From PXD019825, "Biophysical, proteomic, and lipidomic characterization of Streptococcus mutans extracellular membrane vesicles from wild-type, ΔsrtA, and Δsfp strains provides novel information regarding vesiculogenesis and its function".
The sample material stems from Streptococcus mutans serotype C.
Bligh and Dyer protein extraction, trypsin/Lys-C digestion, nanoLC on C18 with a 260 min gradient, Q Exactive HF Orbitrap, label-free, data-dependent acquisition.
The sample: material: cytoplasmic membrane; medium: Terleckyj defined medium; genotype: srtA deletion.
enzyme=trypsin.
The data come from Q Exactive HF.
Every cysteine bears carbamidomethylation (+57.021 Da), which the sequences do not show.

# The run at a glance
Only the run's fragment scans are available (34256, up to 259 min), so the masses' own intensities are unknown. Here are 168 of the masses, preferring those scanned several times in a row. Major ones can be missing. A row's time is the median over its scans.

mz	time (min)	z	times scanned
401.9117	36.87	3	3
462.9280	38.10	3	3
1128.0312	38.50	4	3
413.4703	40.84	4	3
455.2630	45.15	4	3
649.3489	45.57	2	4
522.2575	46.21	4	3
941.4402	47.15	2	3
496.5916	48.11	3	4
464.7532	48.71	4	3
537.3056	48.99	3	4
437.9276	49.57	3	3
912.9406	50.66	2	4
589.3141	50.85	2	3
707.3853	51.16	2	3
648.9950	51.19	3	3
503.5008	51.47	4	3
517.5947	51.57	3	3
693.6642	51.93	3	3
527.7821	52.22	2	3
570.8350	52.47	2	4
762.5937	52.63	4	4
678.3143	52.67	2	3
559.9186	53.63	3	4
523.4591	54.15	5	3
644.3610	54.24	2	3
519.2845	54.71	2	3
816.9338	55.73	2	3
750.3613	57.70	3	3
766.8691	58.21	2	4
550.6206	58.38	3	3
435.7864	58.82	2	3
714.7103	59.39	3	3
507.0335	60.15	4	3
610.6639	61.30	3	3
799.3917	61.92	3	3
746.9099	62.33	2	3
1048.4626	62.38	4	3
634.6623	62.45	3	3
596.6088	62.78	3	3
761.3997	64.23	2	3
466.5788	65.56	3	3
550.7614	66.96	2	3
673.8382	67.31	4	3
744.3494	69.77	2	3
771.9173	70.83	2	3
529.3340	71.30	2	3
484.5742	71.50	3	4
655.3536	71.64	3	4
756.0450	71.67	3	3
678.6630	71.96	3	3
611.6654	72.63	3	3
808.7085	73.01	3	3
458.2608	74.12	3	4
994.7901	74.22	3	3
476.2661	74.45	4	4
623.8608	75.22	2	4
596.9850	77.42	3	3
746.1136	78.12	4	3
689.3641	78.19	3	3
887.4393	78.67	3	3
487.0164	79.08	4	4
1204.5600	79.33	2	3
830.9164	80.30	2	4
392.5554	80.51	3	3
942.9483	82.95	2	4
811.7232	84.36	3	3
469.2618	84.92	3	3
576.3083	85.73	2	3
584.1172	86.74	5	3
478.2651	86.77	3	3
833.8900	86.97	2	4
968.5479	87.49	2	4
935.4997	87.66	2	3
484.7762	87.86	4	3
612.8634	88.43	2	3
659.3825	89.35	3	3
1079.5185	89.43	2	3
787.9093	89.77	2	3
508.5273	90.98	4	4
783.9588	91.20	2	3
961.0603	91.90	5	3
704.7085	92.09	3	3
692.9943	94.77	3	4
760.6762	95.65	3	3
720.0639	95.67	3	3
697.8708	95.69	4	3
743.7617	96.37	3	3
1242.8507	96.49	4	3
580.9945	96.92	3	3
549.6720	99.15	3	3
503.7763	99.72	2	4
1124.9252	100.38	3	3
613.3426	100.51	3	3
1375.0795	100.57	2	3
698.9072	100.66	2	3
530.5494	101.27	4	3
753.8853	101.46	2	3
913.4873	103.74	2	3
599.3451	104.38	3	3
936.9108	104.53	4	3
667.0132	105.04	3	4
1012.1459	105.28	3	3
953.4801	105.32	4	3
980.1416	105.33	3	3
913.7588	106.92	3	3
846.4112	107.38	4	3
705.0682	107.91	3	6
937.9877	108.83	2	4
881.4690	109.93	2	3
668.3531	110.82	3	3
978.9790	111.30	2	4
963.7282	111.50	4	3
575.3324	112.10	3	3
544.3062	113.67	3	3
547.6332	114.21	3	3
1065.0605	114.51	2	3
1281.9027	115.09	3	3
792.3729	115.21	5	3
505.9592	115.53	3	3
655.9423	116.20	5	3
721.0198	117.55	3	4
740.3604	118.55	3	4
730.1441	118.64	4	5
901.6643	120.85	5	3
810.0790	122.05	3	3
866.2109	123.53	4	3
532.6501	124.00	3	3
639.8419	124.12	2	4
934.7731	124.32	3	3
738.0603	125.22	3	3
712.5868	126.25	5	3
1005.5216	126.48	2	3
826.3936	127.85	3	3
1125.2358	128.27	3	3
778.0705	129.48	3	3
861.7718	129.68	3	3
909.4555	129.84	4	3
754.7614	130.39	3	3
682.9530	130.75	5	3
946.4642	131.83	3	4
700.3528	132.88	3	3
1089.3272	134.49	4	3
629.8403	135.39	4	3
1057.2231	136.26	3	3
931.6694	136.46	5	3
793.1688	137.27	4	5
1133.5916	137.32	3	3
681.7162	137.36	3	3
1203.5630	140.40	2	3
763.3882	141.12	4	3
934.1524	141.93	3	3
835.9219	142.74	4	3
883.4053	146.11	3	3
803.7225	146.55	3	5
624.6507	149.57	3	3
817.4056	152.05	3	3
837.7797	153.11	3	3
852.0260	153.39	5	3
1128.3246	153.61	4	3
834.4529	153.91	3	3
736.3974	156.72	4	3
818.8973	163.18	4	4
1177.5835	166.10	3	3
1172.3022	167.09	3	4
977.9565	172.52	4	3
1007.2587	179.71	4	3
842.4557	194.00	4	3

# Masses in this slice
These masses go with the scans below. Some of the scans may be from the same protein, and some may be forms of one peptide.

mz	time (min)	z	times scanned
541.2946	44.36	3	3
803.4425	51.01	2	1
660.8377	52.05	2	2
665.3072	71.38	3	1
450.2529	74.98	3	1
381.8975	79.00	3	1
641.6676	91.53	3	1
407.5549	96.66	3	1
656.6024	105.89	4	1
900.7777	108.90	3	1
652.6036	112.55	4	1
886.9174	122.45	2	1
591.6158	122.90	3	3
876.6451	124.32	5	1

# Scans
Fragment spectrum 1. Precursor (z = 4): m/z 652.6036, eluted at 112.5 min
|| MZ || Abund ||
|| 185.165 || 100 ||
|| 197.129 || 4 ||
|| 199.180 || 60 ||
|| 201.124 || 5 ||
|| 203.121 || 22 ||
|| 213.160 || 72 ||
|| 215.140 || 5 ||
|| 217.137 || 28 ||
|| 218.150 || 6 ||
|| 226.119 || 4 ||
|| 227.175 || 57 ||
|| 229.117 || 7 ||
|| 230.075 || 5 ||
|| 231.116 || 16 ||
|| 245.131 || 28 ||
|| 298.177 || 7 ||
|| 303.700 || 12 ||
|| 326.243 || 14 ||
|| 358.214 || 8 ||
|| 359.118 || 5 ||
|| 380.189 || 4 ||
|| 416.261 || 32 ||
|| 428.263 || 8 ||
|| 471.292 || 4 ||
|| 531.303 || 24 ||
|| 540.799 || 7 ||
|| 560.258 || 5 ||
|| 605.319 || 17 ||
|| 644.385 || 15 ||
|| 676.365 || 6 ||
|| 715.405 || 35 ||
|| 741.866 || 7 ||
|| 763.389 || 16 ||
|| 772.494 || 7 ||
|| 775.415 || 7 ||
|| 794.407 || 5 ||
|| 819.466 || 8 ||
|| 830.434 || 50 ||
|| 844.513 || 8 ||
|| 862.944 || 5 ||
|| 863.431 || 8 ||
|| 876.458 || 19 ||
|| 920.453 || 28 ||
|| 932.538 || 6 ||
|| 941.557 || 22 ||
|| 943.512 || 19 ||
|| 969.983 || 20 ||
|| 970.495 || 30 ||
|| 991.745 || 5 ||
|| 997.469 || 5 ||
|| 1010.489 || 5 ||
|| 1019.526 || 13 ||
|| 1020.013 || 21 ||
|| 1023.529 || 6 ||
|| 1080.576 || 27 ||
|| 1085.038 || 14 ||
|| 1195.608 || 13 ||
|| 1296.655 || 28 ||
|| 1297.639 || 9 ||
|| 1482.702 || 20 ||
First choice: VLILMVVDNKWTDHIDALDQLR (very high, 99%)
Source protein: Protein translocase subunit SecA (secA, Q8DSF0)
Matched peaks: 185.165 is a2; 199.180 is int LI-CO; 201.124 is int ID-CO; 203.121 is int MV-CO; 213.160 is b2; 217.137 is int LM-CO; 227.175 is int LI; 229.117 is int ID; 230.075 is int DN; 231.116 is int MV; 245.131 is int LM; 326.243 is b3; 358.214 is y6^2; 416.261 is y3; 540.799 is y9^2; 644.385 is y5; 715.405 is y6; 741.866 is y12^2; 830.434 is y7; 862.944 is y14^2; 920.453 is y15^2; 943.512 is y8; 969.983 is y16^2; 1019.526 is y17^2; 1080.576 is y9; 1085.038 is y18^2; 1195.608 is y10; 1296.655 is y11

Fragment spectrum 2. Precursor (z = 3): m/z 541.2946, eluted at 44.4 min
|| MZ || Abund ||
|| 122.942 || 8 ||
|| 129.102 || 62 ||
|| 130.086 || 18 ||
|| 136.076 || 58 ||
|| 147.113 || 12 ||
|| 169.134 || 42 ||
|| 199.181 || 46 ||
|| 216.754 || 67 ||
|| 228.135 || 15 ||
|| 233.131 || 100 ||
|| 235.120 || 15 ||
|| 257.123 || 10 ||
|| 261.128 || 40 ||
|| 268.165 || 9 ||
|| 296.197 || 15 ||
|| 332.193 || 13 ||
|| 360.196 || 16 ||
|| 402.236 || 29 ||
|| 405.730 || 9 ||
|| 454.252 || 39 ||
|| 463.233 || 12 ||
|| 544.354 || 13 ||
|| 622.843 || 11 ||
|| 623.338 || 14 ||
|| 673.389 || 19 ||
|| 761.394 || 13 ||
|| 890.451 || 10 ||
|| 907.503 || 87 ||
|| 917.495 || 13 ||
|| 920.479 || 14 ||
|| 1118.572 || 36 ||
First choice: M[Oxidation]LVQAGVPHEVLNAK (very high, 99%)
Source protein: Protein translocase subunit SecA (secA, Q8DSF0)
Matched peaks: 129.102 is y1-H2O; 130.086 is y1-NH3; 147.113 is y1; 228.135 is int VQ; 233.131 is a2; 235.120 is int PH; 257.123 is int QAG; 261.128 is b2; 296.197 is b3-CH4SO; 332.193 is y3; 360.196 is b3; 405.730 is y7^2; 454.252 is y8^2; 463.233 is int VPHE; 544.354 is y5; 622.843 is y12-H2O^2; 623.338 is y12-NH3^2; 673.389 is y6; 907.503 is y8

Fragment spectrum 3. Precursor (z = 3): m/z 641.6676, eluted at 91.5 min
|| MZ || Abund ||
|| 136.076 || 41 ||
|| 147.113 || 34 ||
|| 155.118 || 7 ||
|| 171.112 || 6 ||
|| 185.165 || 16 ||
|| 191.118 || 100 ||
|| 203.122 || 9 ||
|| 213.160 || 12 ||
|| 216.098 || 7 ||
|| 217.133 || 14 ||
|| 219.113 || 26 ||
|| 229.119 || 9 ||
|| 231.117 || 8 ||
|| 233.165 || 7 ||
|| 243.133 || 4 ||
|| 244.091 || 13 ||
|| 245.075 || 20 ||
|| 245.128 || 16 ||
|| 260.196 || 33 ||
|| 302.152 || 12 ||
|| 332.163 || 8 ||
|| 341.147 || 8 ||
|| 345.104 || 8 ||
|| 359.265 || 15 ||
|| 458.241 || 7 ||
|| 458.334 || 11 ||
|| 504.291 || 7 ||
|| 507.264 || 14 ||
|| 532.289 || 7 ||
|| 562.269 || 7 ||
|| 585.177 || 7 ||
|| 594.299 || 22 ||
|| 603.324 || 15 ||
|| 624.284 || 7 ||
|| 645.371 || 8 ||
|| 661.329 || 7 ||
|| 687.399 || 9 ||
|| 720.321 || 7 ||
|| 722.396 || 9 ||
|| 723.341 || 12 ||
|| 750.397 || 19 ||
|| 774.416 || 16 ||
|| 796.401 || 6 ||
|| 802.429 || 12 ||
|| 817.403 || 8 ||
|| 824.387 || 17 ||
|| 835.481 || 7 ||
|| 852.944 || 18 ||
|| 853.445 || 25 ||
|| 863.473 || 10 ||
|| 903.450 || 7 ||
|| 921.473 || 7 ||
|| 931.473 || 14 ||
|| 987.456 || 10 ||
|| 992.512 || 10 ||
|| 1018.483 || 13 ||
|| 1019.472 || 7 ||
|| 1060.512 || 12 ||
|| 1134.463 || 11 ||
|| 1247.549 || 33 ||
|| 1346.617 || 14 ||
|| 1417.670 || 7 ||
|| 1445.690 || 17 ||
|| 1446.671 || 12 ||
First choice: AFLDRFIEEDNDVVIK (very high, 99%)
Source protein: Protein translocase subunit SecA (secA, Q8DSF0)
Matched peaks: 147.113 is y1; 191.118 is a2; 219.113 is b2; 260.196 is y2; 345.104 is int DND; 359.265 is y3; 458.334 is y4; 532.289 is int FLDR; 603.324 is b5; 687.399 is y6; 722.396 is a6; 750.397 is b6; 796.401 is y13^2; 802.429 is y7; 835.481 is a7; 852.944 is y14^2; 853.445 is y14^2 M+1; 863.473 is b7; 931.473 is y8; 992.512 is b8; 1060.512 is y9
Likely also present: GNPTLEVEVYTESGAFGR/3 at m/z 642.64, with 507.264 is y5; 594.299 is y6; 723.341 is y7; 824.387 is y8; 987.456 is y9

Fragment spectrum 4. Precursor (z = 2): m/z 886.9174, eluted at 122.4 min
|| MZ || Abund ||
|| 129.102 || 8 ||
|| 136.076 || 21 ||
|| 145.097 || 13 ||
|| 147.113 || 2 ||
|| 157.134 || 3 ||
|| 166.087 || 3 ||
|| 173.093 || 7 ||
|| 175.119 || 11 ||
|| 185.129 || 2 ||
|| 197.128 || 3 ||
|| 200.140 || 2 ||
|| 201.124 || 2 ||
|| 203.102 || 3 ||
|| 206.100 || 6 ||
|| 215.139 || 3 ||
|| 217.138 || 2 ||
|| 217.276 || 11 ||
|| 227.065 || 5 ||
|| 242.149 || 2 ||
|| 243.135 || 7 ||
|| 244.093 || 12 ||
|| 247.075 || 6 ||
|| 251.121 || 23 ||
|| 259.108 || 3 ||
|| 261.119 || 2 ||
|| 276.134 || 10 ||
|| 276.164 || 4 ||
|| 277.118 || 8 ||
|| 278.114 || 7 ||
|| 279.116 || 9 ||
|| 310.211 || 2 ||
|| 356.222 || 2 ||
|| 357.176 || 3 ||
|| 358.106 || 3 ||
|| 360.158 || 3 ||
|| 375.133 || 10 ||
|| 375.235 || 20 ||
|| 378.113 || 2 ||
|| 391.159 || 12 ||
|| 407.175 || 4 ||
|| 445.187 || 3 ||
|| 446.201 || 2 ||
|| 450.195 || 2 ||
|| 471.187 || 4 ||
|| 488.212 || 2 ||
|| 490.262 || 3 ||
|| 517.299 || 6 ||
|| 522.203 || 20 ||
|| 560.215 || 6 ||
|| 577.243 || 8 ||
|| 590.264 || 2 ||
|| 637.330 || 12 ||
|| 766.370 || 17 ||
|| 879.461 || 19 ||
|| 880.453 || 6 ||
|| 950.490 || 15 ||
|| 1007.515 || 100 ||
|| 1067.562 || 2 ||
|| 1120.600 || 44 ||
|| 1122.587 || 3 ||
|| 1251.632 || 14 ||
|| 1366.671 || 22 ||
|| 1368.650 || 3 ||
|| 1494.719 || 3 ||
First choice: MFQDMIGAIEFDVTR (very high, 99%)
Source protein: Protein translocase subunit SecA (secA, Q8DSF0)
Matched peaks: 157.134 is int AI-CO; 175.119 is y1; 185.129 is int AI; 201.124 is int VT; 215.139 is int IE-CO; 242.149 is int IGA; 243.135 is int IE; 244.093 is int QD; 247.075 is int DM; 251.121 is a2; 259.108 is int EF-H2O; 276.134 is int FQ; 276.164 is y2; 277.118 is int EF; 279.116 is b2; 360.158 is int DMI; 375.133 is int QDM; 375.235 is y3; 391.159 is int FQD; 407.175 is b3; 490.262 is y4; 522.203 is b4; 637.330 is y5; 766.370 is y6; 879.461 is y7; 950.490 is y8; 1007.515 is y9; 1120.600 is y10; 1251.632 is y11; 1366.671 is y12; 1494.719 is y13

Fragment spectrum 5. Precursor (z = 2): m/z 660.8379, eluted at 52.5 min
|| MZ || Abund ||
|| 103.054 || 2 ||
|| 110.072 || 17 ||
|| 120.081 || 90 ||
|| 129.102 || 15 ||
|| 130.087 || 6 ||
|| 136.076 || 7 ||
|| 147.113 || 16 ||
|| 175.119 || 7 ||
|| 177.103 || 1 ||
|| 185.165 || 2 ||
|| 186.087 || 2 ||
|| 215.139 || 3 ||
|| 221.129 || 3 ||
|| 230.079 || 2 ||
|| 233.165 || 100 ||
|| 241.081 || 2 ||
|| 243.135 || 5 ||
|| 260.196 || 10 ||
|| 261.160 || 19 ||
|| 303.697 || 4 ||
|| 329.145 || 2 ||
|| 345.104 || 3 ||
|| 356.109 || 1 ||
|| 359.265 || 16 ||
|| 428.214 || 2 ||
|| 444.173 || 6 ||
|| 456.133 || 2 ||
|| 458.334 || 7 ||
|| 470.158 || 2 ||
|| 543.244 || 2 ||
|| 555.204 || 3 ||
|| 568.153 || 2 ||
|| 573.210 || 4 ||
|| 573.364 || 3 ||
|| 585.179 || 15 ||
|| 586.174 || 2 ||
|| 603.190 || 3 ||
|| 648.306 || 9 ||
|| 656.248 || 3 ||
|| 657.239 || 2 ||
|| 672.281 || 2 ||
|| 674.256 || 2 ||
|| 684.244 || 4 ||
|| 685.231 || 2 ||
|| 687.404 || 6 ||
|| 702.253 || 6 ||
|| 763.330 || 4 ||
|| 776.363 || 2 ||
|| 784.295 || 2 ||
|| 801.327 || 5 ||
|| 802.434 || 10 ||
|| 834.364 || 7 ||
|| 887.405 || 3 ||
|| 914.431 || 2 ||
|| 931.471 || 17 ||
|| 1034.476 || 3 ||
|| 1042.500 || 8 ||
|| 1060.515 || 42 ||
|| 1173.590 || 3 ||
Compared with scan 3, this peptide measures about 602.32 Da lighter. Recurring here: scan 3's y1, y2, y3, y4, y6, y7, y8 and y9. Moved by the same mass: that scan's b7 to 261.160 (b2 here).
First choice: FIEEDNDVVIK (very high, 99%)
Source protein: Protein translocase subunit SecA (secA, Q8DSF0)
Matched peaks: 120.081 is Imm-F; 129.102 is y1-H2O; 130.087 is y1-NH3; 147.113 is y1; 215.139 is int IE-CO; 230.079 is int DN; 233.165 is a2; 243.135 is int IE; 260.196 is y2; 261.160 is b2; 329.145 is int NDV; 345.104 is int DND; 359.265 is y3; 428.214 is int NDVV; 444.173 is int DNDV; 458.334 is y4; 573.364 is y5; 687.404 is y6; 802.434 is y7; 931.471 is y8; 1042.500 is y9-H2O; 1060.515 is y9; 1173.590 is y10
Likely also present: VGDSVEKGDFIADGPSMEK/3 at m/z 660.98, with 648.306 is y6; 763.330 is y7; 834.364 is y8; 887.405 is b9; 1034.476 is b10

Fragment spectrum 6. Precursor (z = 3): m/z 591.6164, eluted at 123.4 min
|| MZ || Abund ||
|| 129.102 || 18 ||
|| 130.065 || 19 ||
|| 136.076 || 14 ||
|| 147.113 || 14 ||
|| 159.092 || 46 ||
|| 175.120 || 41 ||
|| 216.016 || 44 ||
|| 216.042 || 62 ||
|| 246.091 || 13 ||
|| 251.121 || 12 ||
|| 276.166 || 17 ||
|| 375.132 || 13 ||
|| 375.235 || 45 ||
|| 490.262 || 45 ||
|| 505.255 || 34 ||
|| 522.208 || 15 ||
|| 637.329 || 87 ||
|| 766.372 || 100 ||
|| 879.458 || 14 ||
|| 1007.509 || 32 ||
The same neutral mass as scan 4, at another charge. Recurring here: that scan's y1, y2, y3, y4, y5, y6, y7 and y9.
First choice: MFQDMIGAIEFDVTR (very high, 99%)
Source protein: Protein translocase subunit SecA (secA, Q8DSF0)
Matched peaks: 175.120 is y1; 251.121 is a2; 276.166 is y2; 375.132 is int QDM; 375.235 is y3; 490.262 is y4; 522.208 is b4; 637.329 is y5; 766.372 is y6; 879.458 is y7; 1007.509 is y9

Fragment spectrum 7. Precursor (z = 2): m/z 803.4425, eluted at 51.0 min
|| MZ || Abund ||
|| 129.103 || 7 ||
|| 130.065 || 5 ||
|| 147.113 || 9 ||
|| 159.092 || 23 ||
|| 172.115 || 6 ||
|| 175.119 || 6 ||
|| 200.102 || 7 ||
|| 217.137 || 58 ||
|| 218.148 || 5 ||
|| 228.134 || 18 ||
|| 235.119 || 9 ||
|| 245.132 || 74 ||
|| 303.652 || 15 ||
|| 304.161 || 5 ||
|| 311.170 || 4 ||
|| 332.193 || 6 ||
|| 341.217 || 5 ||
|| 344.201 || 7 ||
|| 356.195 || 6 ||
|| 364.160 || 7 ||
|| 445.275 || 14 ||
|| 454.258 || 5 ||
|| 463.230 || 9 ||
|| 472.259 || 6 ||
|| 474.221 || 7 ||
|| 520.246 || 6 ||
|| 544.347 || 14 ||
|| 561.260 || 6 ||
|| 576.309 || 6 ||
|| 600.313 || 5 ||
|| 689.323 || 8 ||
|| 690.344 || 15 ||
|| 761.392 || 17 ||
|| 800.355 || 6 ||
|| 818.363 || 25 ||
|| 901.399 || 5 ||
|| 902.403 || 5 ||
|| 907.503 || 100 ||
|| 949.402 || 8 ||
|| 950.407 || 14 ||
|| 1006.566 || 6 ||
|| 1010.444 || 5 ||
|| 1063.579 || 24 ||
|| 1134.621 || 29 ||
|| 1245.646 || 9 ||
Compared with scan 2, the neutral mass is about 15.99 Da lighter. Shared peaks include that scan's y1, y3, y5, y8 and y8^2. Moved by the same mass: that scan's b2 to 245.132, b3 to 344.201.
First choice: MLVQAGVPHEVLNAK (very high, 99%)
Source protein: Protein translocase subunit SecA (secA, Q8DSF0)
Matched peaks: 129.103 is y1-H2O; 147.113 is y1; 200.102 is int QA; 217.137 is a2; 218.148 is y2; 228.134 is int VQ; 235.119 is int PH; 245.132 is b2; 332.193 is y3; 341.217 is int LVQ; 344.201 is b3; 356.195 is int VQAG; 364.160 is int PHE; 445.275 is y4; 454.258 is y8^2; 463.230 is int VPHE; 472.259 is b4; 544.347 is y5; 600.313 is b6; 907.503 is y8; 1006.566 is y9; 1063.579 is y10; 1134.621 is y11; 1245.646 is y12-NH3

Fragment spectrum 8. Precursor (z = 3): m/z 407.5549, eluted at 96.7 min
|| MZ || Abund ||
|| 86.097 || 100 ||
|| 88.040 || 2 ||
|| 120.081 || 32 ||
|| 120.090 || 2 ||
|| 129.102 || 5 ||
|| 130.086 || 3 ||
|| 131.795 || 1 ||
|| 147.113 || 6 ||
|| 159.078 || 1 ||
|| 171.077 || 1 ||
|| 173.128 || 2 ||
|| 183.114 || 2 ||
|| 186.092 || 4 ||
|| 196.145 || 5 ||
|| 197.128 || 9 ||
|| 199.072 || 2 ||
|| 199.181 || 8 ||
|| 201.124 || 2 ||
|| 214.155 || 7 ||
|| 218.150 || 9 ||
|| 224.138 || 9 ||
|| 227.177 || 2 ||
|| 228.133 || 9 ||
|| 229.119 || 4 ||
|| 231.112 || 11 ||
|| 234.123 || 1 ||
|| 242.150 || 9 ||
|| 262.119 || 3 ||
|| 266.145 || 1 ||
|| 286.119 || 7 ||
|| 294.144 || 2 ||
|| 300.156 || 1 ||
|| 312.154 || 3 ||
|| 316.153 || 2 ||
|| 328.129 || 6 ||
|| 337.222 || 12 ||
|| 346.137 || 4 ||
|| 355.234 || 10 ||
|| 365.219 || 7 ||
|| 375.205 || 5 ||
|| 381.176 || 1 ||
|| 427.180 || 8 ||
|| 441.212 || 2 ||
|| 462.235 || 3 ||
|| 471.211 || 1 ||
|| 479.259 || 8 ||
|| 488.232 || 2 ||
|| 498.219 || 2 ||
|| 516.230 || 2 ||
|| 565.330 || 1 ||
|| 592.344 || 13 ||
First choice: ESLDAILNFAK (very high, 99%)
Source protein: Protein translocase subunit SecA (secA, Q8DSF0)
Matched peaks: 86.097 is Imm-L/I; 88.040 is Imm-D; 120.081 is Imm-F; 129.102 is y1-H2O; 130.086 is y1-NH3; 147.113 is y1; 183.114 is y3^2; 199.072 is b2-H2O; 199.181 is int IL-CO; 201.124 is y2-NH3; 218.150 is y2; 227.177 is int IL; 228.133 is int LN; 229.119 is int LD; 234.123 is int NF-CO; 262.119 is int NF; 300.156 is int LDA; 312.154 is b3-H2O; 316.153 is int SLD; 365.219 is y3; 375.205 is int LNF; 427.180 is b4-H2O; 462.235 is y4-NH3; 479.259 is y4; 488.232 is a5; 498.219 is b5-H2O; 516.230 is b5; 592.344 is y5

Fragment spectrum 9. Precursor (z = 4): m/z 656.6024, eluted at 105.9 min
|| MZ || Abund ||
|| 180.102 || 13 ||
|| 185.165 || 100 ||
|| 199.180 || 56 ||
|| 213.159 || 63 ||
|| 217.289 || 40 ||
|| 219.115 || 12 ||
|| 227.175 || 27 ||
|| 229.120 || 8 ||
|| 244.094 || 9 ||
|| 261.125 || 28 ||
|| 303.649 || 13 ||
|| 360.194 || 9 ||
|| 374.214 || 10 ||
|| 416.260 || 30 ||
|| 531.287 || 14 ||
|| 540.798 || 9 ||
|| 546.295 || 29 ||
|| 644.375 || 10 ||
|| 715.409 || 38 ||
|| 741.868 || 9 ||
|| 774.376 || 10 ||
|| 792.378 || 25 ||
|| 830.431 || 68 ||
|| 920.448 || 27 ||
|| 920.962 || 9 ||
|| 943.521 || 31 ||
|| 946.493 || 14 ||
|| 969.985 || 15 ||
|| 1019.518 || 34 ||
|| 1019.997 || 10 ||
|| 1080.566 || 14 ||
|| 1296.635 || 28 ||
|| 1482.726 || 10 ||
Against scan 1, this peptide measures about 16.00 Da heavier. The peaks in common include scan 1's y8, y9, y9^2, y11, y12^2, y15^2, y16^2 and y17^2.
First choice: VLILM[Oxidation]VVDNKWTDHIDALDQLR (very high, 99%)
Source protein: Protein translocase subunit SecA (secA, Q8DSF0)
Matched peaks: 185.165 is a2; 199.180 is int LI-CO; 213.159 is b2; 227.175 is int LI; 244.094 is int DQ; 261.125 is int LM[Oxidation]; 360.194 is int LM[Oxidation]V; 416.260 is y3; 531.287 is y4; 540.798 is y9^2; 644.375 is y5; 715.409 is y6; 741.868 is y12^2; 830.431 is y7; 920.448 is y15^2; 943.521 is y8; 946.493 is b16-NH3^2; 969.985 is y16^2; 1019.518 is y17^2; 1080.566 is y9; 1296.635 is y11; 1482.726 is y12

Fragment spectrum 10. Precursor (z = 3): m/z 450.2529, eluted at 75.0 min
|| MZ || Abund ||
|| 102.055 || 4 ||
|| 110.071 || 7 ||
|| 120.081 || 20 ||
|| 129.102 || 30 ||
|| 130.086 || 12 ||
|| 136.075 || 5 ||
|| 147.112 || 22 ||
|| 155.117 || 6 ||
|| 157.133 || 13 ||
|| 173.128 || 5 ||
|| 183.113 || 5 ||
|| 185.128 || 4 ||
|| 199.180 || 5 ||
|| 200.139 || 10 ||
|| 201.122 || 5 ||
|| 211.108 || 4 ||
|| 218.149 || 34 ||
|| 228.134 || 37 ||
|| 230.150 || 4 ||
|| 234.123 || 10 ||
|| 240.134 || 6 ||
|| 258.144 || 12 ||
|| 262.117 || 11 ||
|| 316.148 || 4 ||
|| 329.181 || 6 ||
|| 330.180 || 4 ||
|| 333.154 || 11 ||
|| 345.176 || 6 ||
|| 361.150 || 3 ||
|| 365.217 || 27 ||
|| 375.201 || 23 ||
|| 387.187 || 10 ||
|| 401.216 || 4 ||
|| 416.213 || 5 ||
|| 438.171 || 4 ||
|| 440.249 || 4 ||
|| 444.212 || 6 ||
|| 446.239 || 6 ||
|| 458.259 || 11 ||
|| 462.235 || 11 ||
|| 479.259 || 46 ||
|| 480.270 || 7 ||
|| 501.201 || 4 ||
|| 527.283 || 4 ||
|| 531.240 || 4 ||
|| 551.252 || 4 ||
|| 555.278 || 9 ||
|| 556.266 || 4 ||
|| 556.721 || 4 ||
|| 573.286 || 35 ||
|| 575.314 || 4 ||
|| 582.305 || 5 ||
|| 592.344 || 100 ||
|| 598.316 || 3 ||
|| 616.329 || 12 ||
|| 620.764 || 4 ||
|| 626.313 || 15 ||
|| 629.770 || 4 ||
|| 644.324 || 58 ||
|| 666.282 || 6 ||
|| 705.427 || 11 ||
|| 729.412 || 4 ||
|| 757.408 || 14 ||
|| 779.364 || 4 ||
Relative to scan 8, the neutral mass is about 128.09 Da heavier. The peaks in common include scan 8's y1, y2, y3, y3^2, y4 and y5. Shifted by that mass: that scan's b5 to 644.324 (b6 here).
First choice: KESLDAILNFAK (very high, 99%)
Source protein: Protein translocase subunit SecA (secA, Q8DSF0)
Matched peaks: 102.055 is Imm-E; 120.081 is Imm-F; 129.102 is y1-H2O; 130.086 is y1-NH3; 147.112 is y1; 157.133 is int AI-CO; 183.113 is y3^2; 185.128 is int AI; 200.139 is y2-H2O; 201.122 is y2-NH3; 218.149 is y2; 228.134 is int LN; 230.150 is a2; 234.123 is int NF-CO; 240.134 is y4^2; 258.144 is b2; 262.117 is int NF; 316.148 is int SLD; 333.154 is int NFA; 345.176 is b3; 365.217 is y3; 375.201 is int LNF; 387.187 is int SLDA; 440.249 is b4-H2O; 446.239 is int LNFA; 458.259 is b4; 462.235 is y4-NH3; 479.259 is y4; 555.278 is b5-H2O; 573.286 is b5; 575.314 is y5-NH3; 592.344 is y5; 616.329 is a6; 626.313 is b6-H2O; 644.324 is b6; 705.427 is y6; 729.412 is a7; 757.408 is b7

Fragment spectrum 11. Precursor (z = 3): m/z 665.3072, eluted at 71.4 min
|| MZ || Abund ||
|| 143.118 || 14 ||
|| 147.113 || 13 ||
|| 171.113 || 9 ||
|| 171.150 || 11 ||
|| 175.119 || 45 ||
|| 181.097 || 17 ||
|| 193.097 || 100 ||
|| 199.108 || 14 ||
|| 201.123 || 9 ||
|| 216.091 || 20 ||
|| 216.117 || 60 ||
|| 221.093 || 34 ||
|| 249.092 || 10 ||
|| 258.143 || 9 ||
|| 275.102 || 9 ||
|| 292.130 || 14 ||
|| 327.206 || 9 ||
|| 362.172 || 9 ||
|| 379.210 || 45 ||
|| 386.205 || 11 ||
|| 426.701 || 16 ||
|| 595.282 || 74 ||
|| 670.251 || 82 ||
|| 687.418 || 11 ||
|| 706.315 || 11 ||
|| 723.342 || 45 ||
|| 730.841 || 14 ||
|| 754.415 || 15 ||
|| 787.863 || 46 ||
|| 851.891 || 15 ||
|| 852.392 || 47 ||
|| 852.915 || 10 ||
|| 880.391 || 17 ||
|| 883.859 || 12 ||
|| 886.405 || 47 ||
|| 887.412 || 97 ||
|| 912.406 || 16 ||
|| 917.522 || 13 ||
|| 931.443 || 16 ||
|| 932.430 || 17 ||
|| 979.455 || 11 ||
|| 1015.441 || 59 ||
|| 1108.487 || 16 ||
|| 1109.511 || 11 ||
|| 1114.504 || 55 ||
First choice: no peptide assigned

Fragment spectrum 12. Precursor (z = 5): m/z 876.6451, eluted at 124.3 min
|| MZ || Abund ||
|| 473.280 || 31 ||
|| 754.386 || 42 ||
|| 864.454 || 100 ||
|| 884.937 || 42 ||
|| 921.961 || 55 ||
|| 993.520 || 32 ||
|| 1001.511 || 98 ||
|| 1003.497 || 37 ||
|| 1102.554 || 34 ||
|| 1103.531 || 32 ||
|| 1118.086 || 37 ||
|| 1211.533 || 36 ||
First choice: TIGLKDSGIDKAEEYFHLENLYDIDNVALTHYIDNALR (low, 60%)
Source protein: Protein translocase subunit SecA (secA, Q8DSF0), if the peptide is right
Matched peaks: 473.280 is y4; 864.454 is y7; 921.961 is y16^2; 1001.511 is y8; 1003.497 is y17^2; 1102.554 is y9

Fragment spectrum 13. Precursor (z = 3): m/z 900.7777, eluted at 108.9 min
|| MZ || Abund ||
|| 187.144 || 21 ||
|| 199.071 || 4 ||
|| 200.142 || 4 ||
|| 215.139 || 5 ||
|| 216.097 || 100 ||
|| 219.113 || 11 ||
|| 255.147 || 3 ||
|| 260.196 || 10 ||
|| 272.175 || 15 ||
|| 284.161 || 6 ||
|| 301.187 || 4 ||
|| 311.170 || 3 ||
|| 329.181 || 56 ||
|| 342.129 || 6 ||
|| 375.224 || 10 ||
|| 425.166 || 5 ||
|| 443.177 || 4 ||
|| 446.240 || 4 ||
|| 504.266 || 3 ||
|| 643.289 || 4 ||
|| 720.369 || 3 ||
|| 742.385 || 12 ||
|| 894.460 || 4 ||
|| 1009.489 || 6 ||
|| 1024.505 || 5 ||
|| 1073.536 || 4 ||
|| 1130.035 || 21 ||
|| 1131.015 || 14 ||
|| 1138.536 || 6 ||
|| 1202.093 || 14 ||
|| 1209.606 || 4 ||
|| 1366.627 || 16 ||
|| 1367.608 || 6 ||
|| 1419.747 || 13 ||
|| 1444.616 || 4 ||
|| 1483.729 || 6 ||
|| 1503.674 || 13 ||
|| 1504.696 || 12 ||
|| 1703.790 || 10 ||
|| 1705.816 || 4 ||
First choice: TNLLPEDTISLHDIEDLNYEDIK (very high, 99%)
Source protein: Protein translocase subunit SecA (secA, Q8DSF0)
Matched peaks: 187.144 is int TI-CO; 199.071 is b2-NH3; 215.139 is int TI; 216.097 is b2; 260.196 is y2; 301.187 is a3; 311.170 is b3-H2O; 329.181 is b3; 342.129 is int PED; 375.224 is y3; 443.177 is int PEDT; 504.266 is y4; 643.289 is int PEDTIS; 894.460 is y7; 1009.489 is y8; 1130.035 is y19^2; 1138.536 is y9; 1366.627 is y11; 1503.674 is y12; 1703.790 is y14

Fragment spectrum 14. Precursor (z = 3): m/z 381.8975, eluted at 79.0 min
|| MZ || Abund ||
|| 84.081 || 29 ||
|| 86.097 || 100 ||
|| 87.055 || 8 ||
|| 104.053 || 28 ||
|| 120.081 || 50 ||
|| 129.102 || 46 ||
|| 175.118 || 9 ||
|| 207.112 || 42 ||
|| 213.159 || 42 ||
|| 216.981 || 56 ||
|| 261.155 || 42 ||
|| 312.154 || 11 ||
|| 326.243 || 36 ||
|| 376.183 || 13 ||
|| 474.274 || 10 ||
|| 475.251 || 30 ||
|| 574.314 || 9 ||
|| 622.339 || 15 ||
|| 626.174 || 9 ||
First choice: VLILMVVDNK (very high, 99%)
Source protein: Protein translocase subunit SecA (secA, Q8DSF0)
Matched peaks: 84.081 is Imm-K-NH3; 86.097 is Imm-L/I; 87.055 is Imm-N; 104.053 is Imm-M; 129.102 is y1-H2O; 213.159 is b2; 261.155 is y2; 326.243 is b3; 376.183 is y3; 475.251 is y4; 574.314 is y5

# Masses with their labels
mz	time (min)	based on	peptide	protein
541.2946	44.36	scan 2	M[Oxidation]LVQAGVPHEVLNAK	secA
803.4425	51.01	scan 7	MLVQAGVPHEVLNAK	secA
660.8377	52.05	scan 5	FIEEDNDVVIK	secA
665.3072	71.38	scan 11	not assigned	-
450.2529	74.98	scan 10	KESLDAILNFAK	secA
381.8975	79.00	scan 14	VLILMVVDNK	secA
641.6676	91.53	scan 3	AFLDRFIEEDNDVVIK	secA
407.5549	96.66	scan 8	ESLDAILNFAK	secA
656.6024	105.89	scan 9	VLILM[Oxidation]VVDNKWTDHIDALDQLR	secA
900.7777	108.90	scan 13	TNLLPEDTISLHDIEDLNYEDIK	secA
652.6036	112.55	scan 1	VLILMVVDNKWTDHIDALDQLR	secA
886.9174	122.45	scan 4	MFQDMIGAIEFDVTR	secA
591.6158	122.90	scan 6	MFQDMIGAIEFDVTR	secA
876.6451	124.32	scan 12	TIGLKDSGIDKAEEYFHLENLYDIDNVALTHYIDNALR (uncertain)	secA, if the peptide is right

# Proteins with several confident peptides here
- Scans 1, 2, 3, 4, 5, 6, 7, 8, 9, 10, 13 and 14: 9 peptides of Protein translocase subunit SecA (secA, Q8DSF0). These scans cover residues 449-463, 557-572, 651-685, 715-736 and 760-774 of its 839 residues. Scan 12 may belong here too.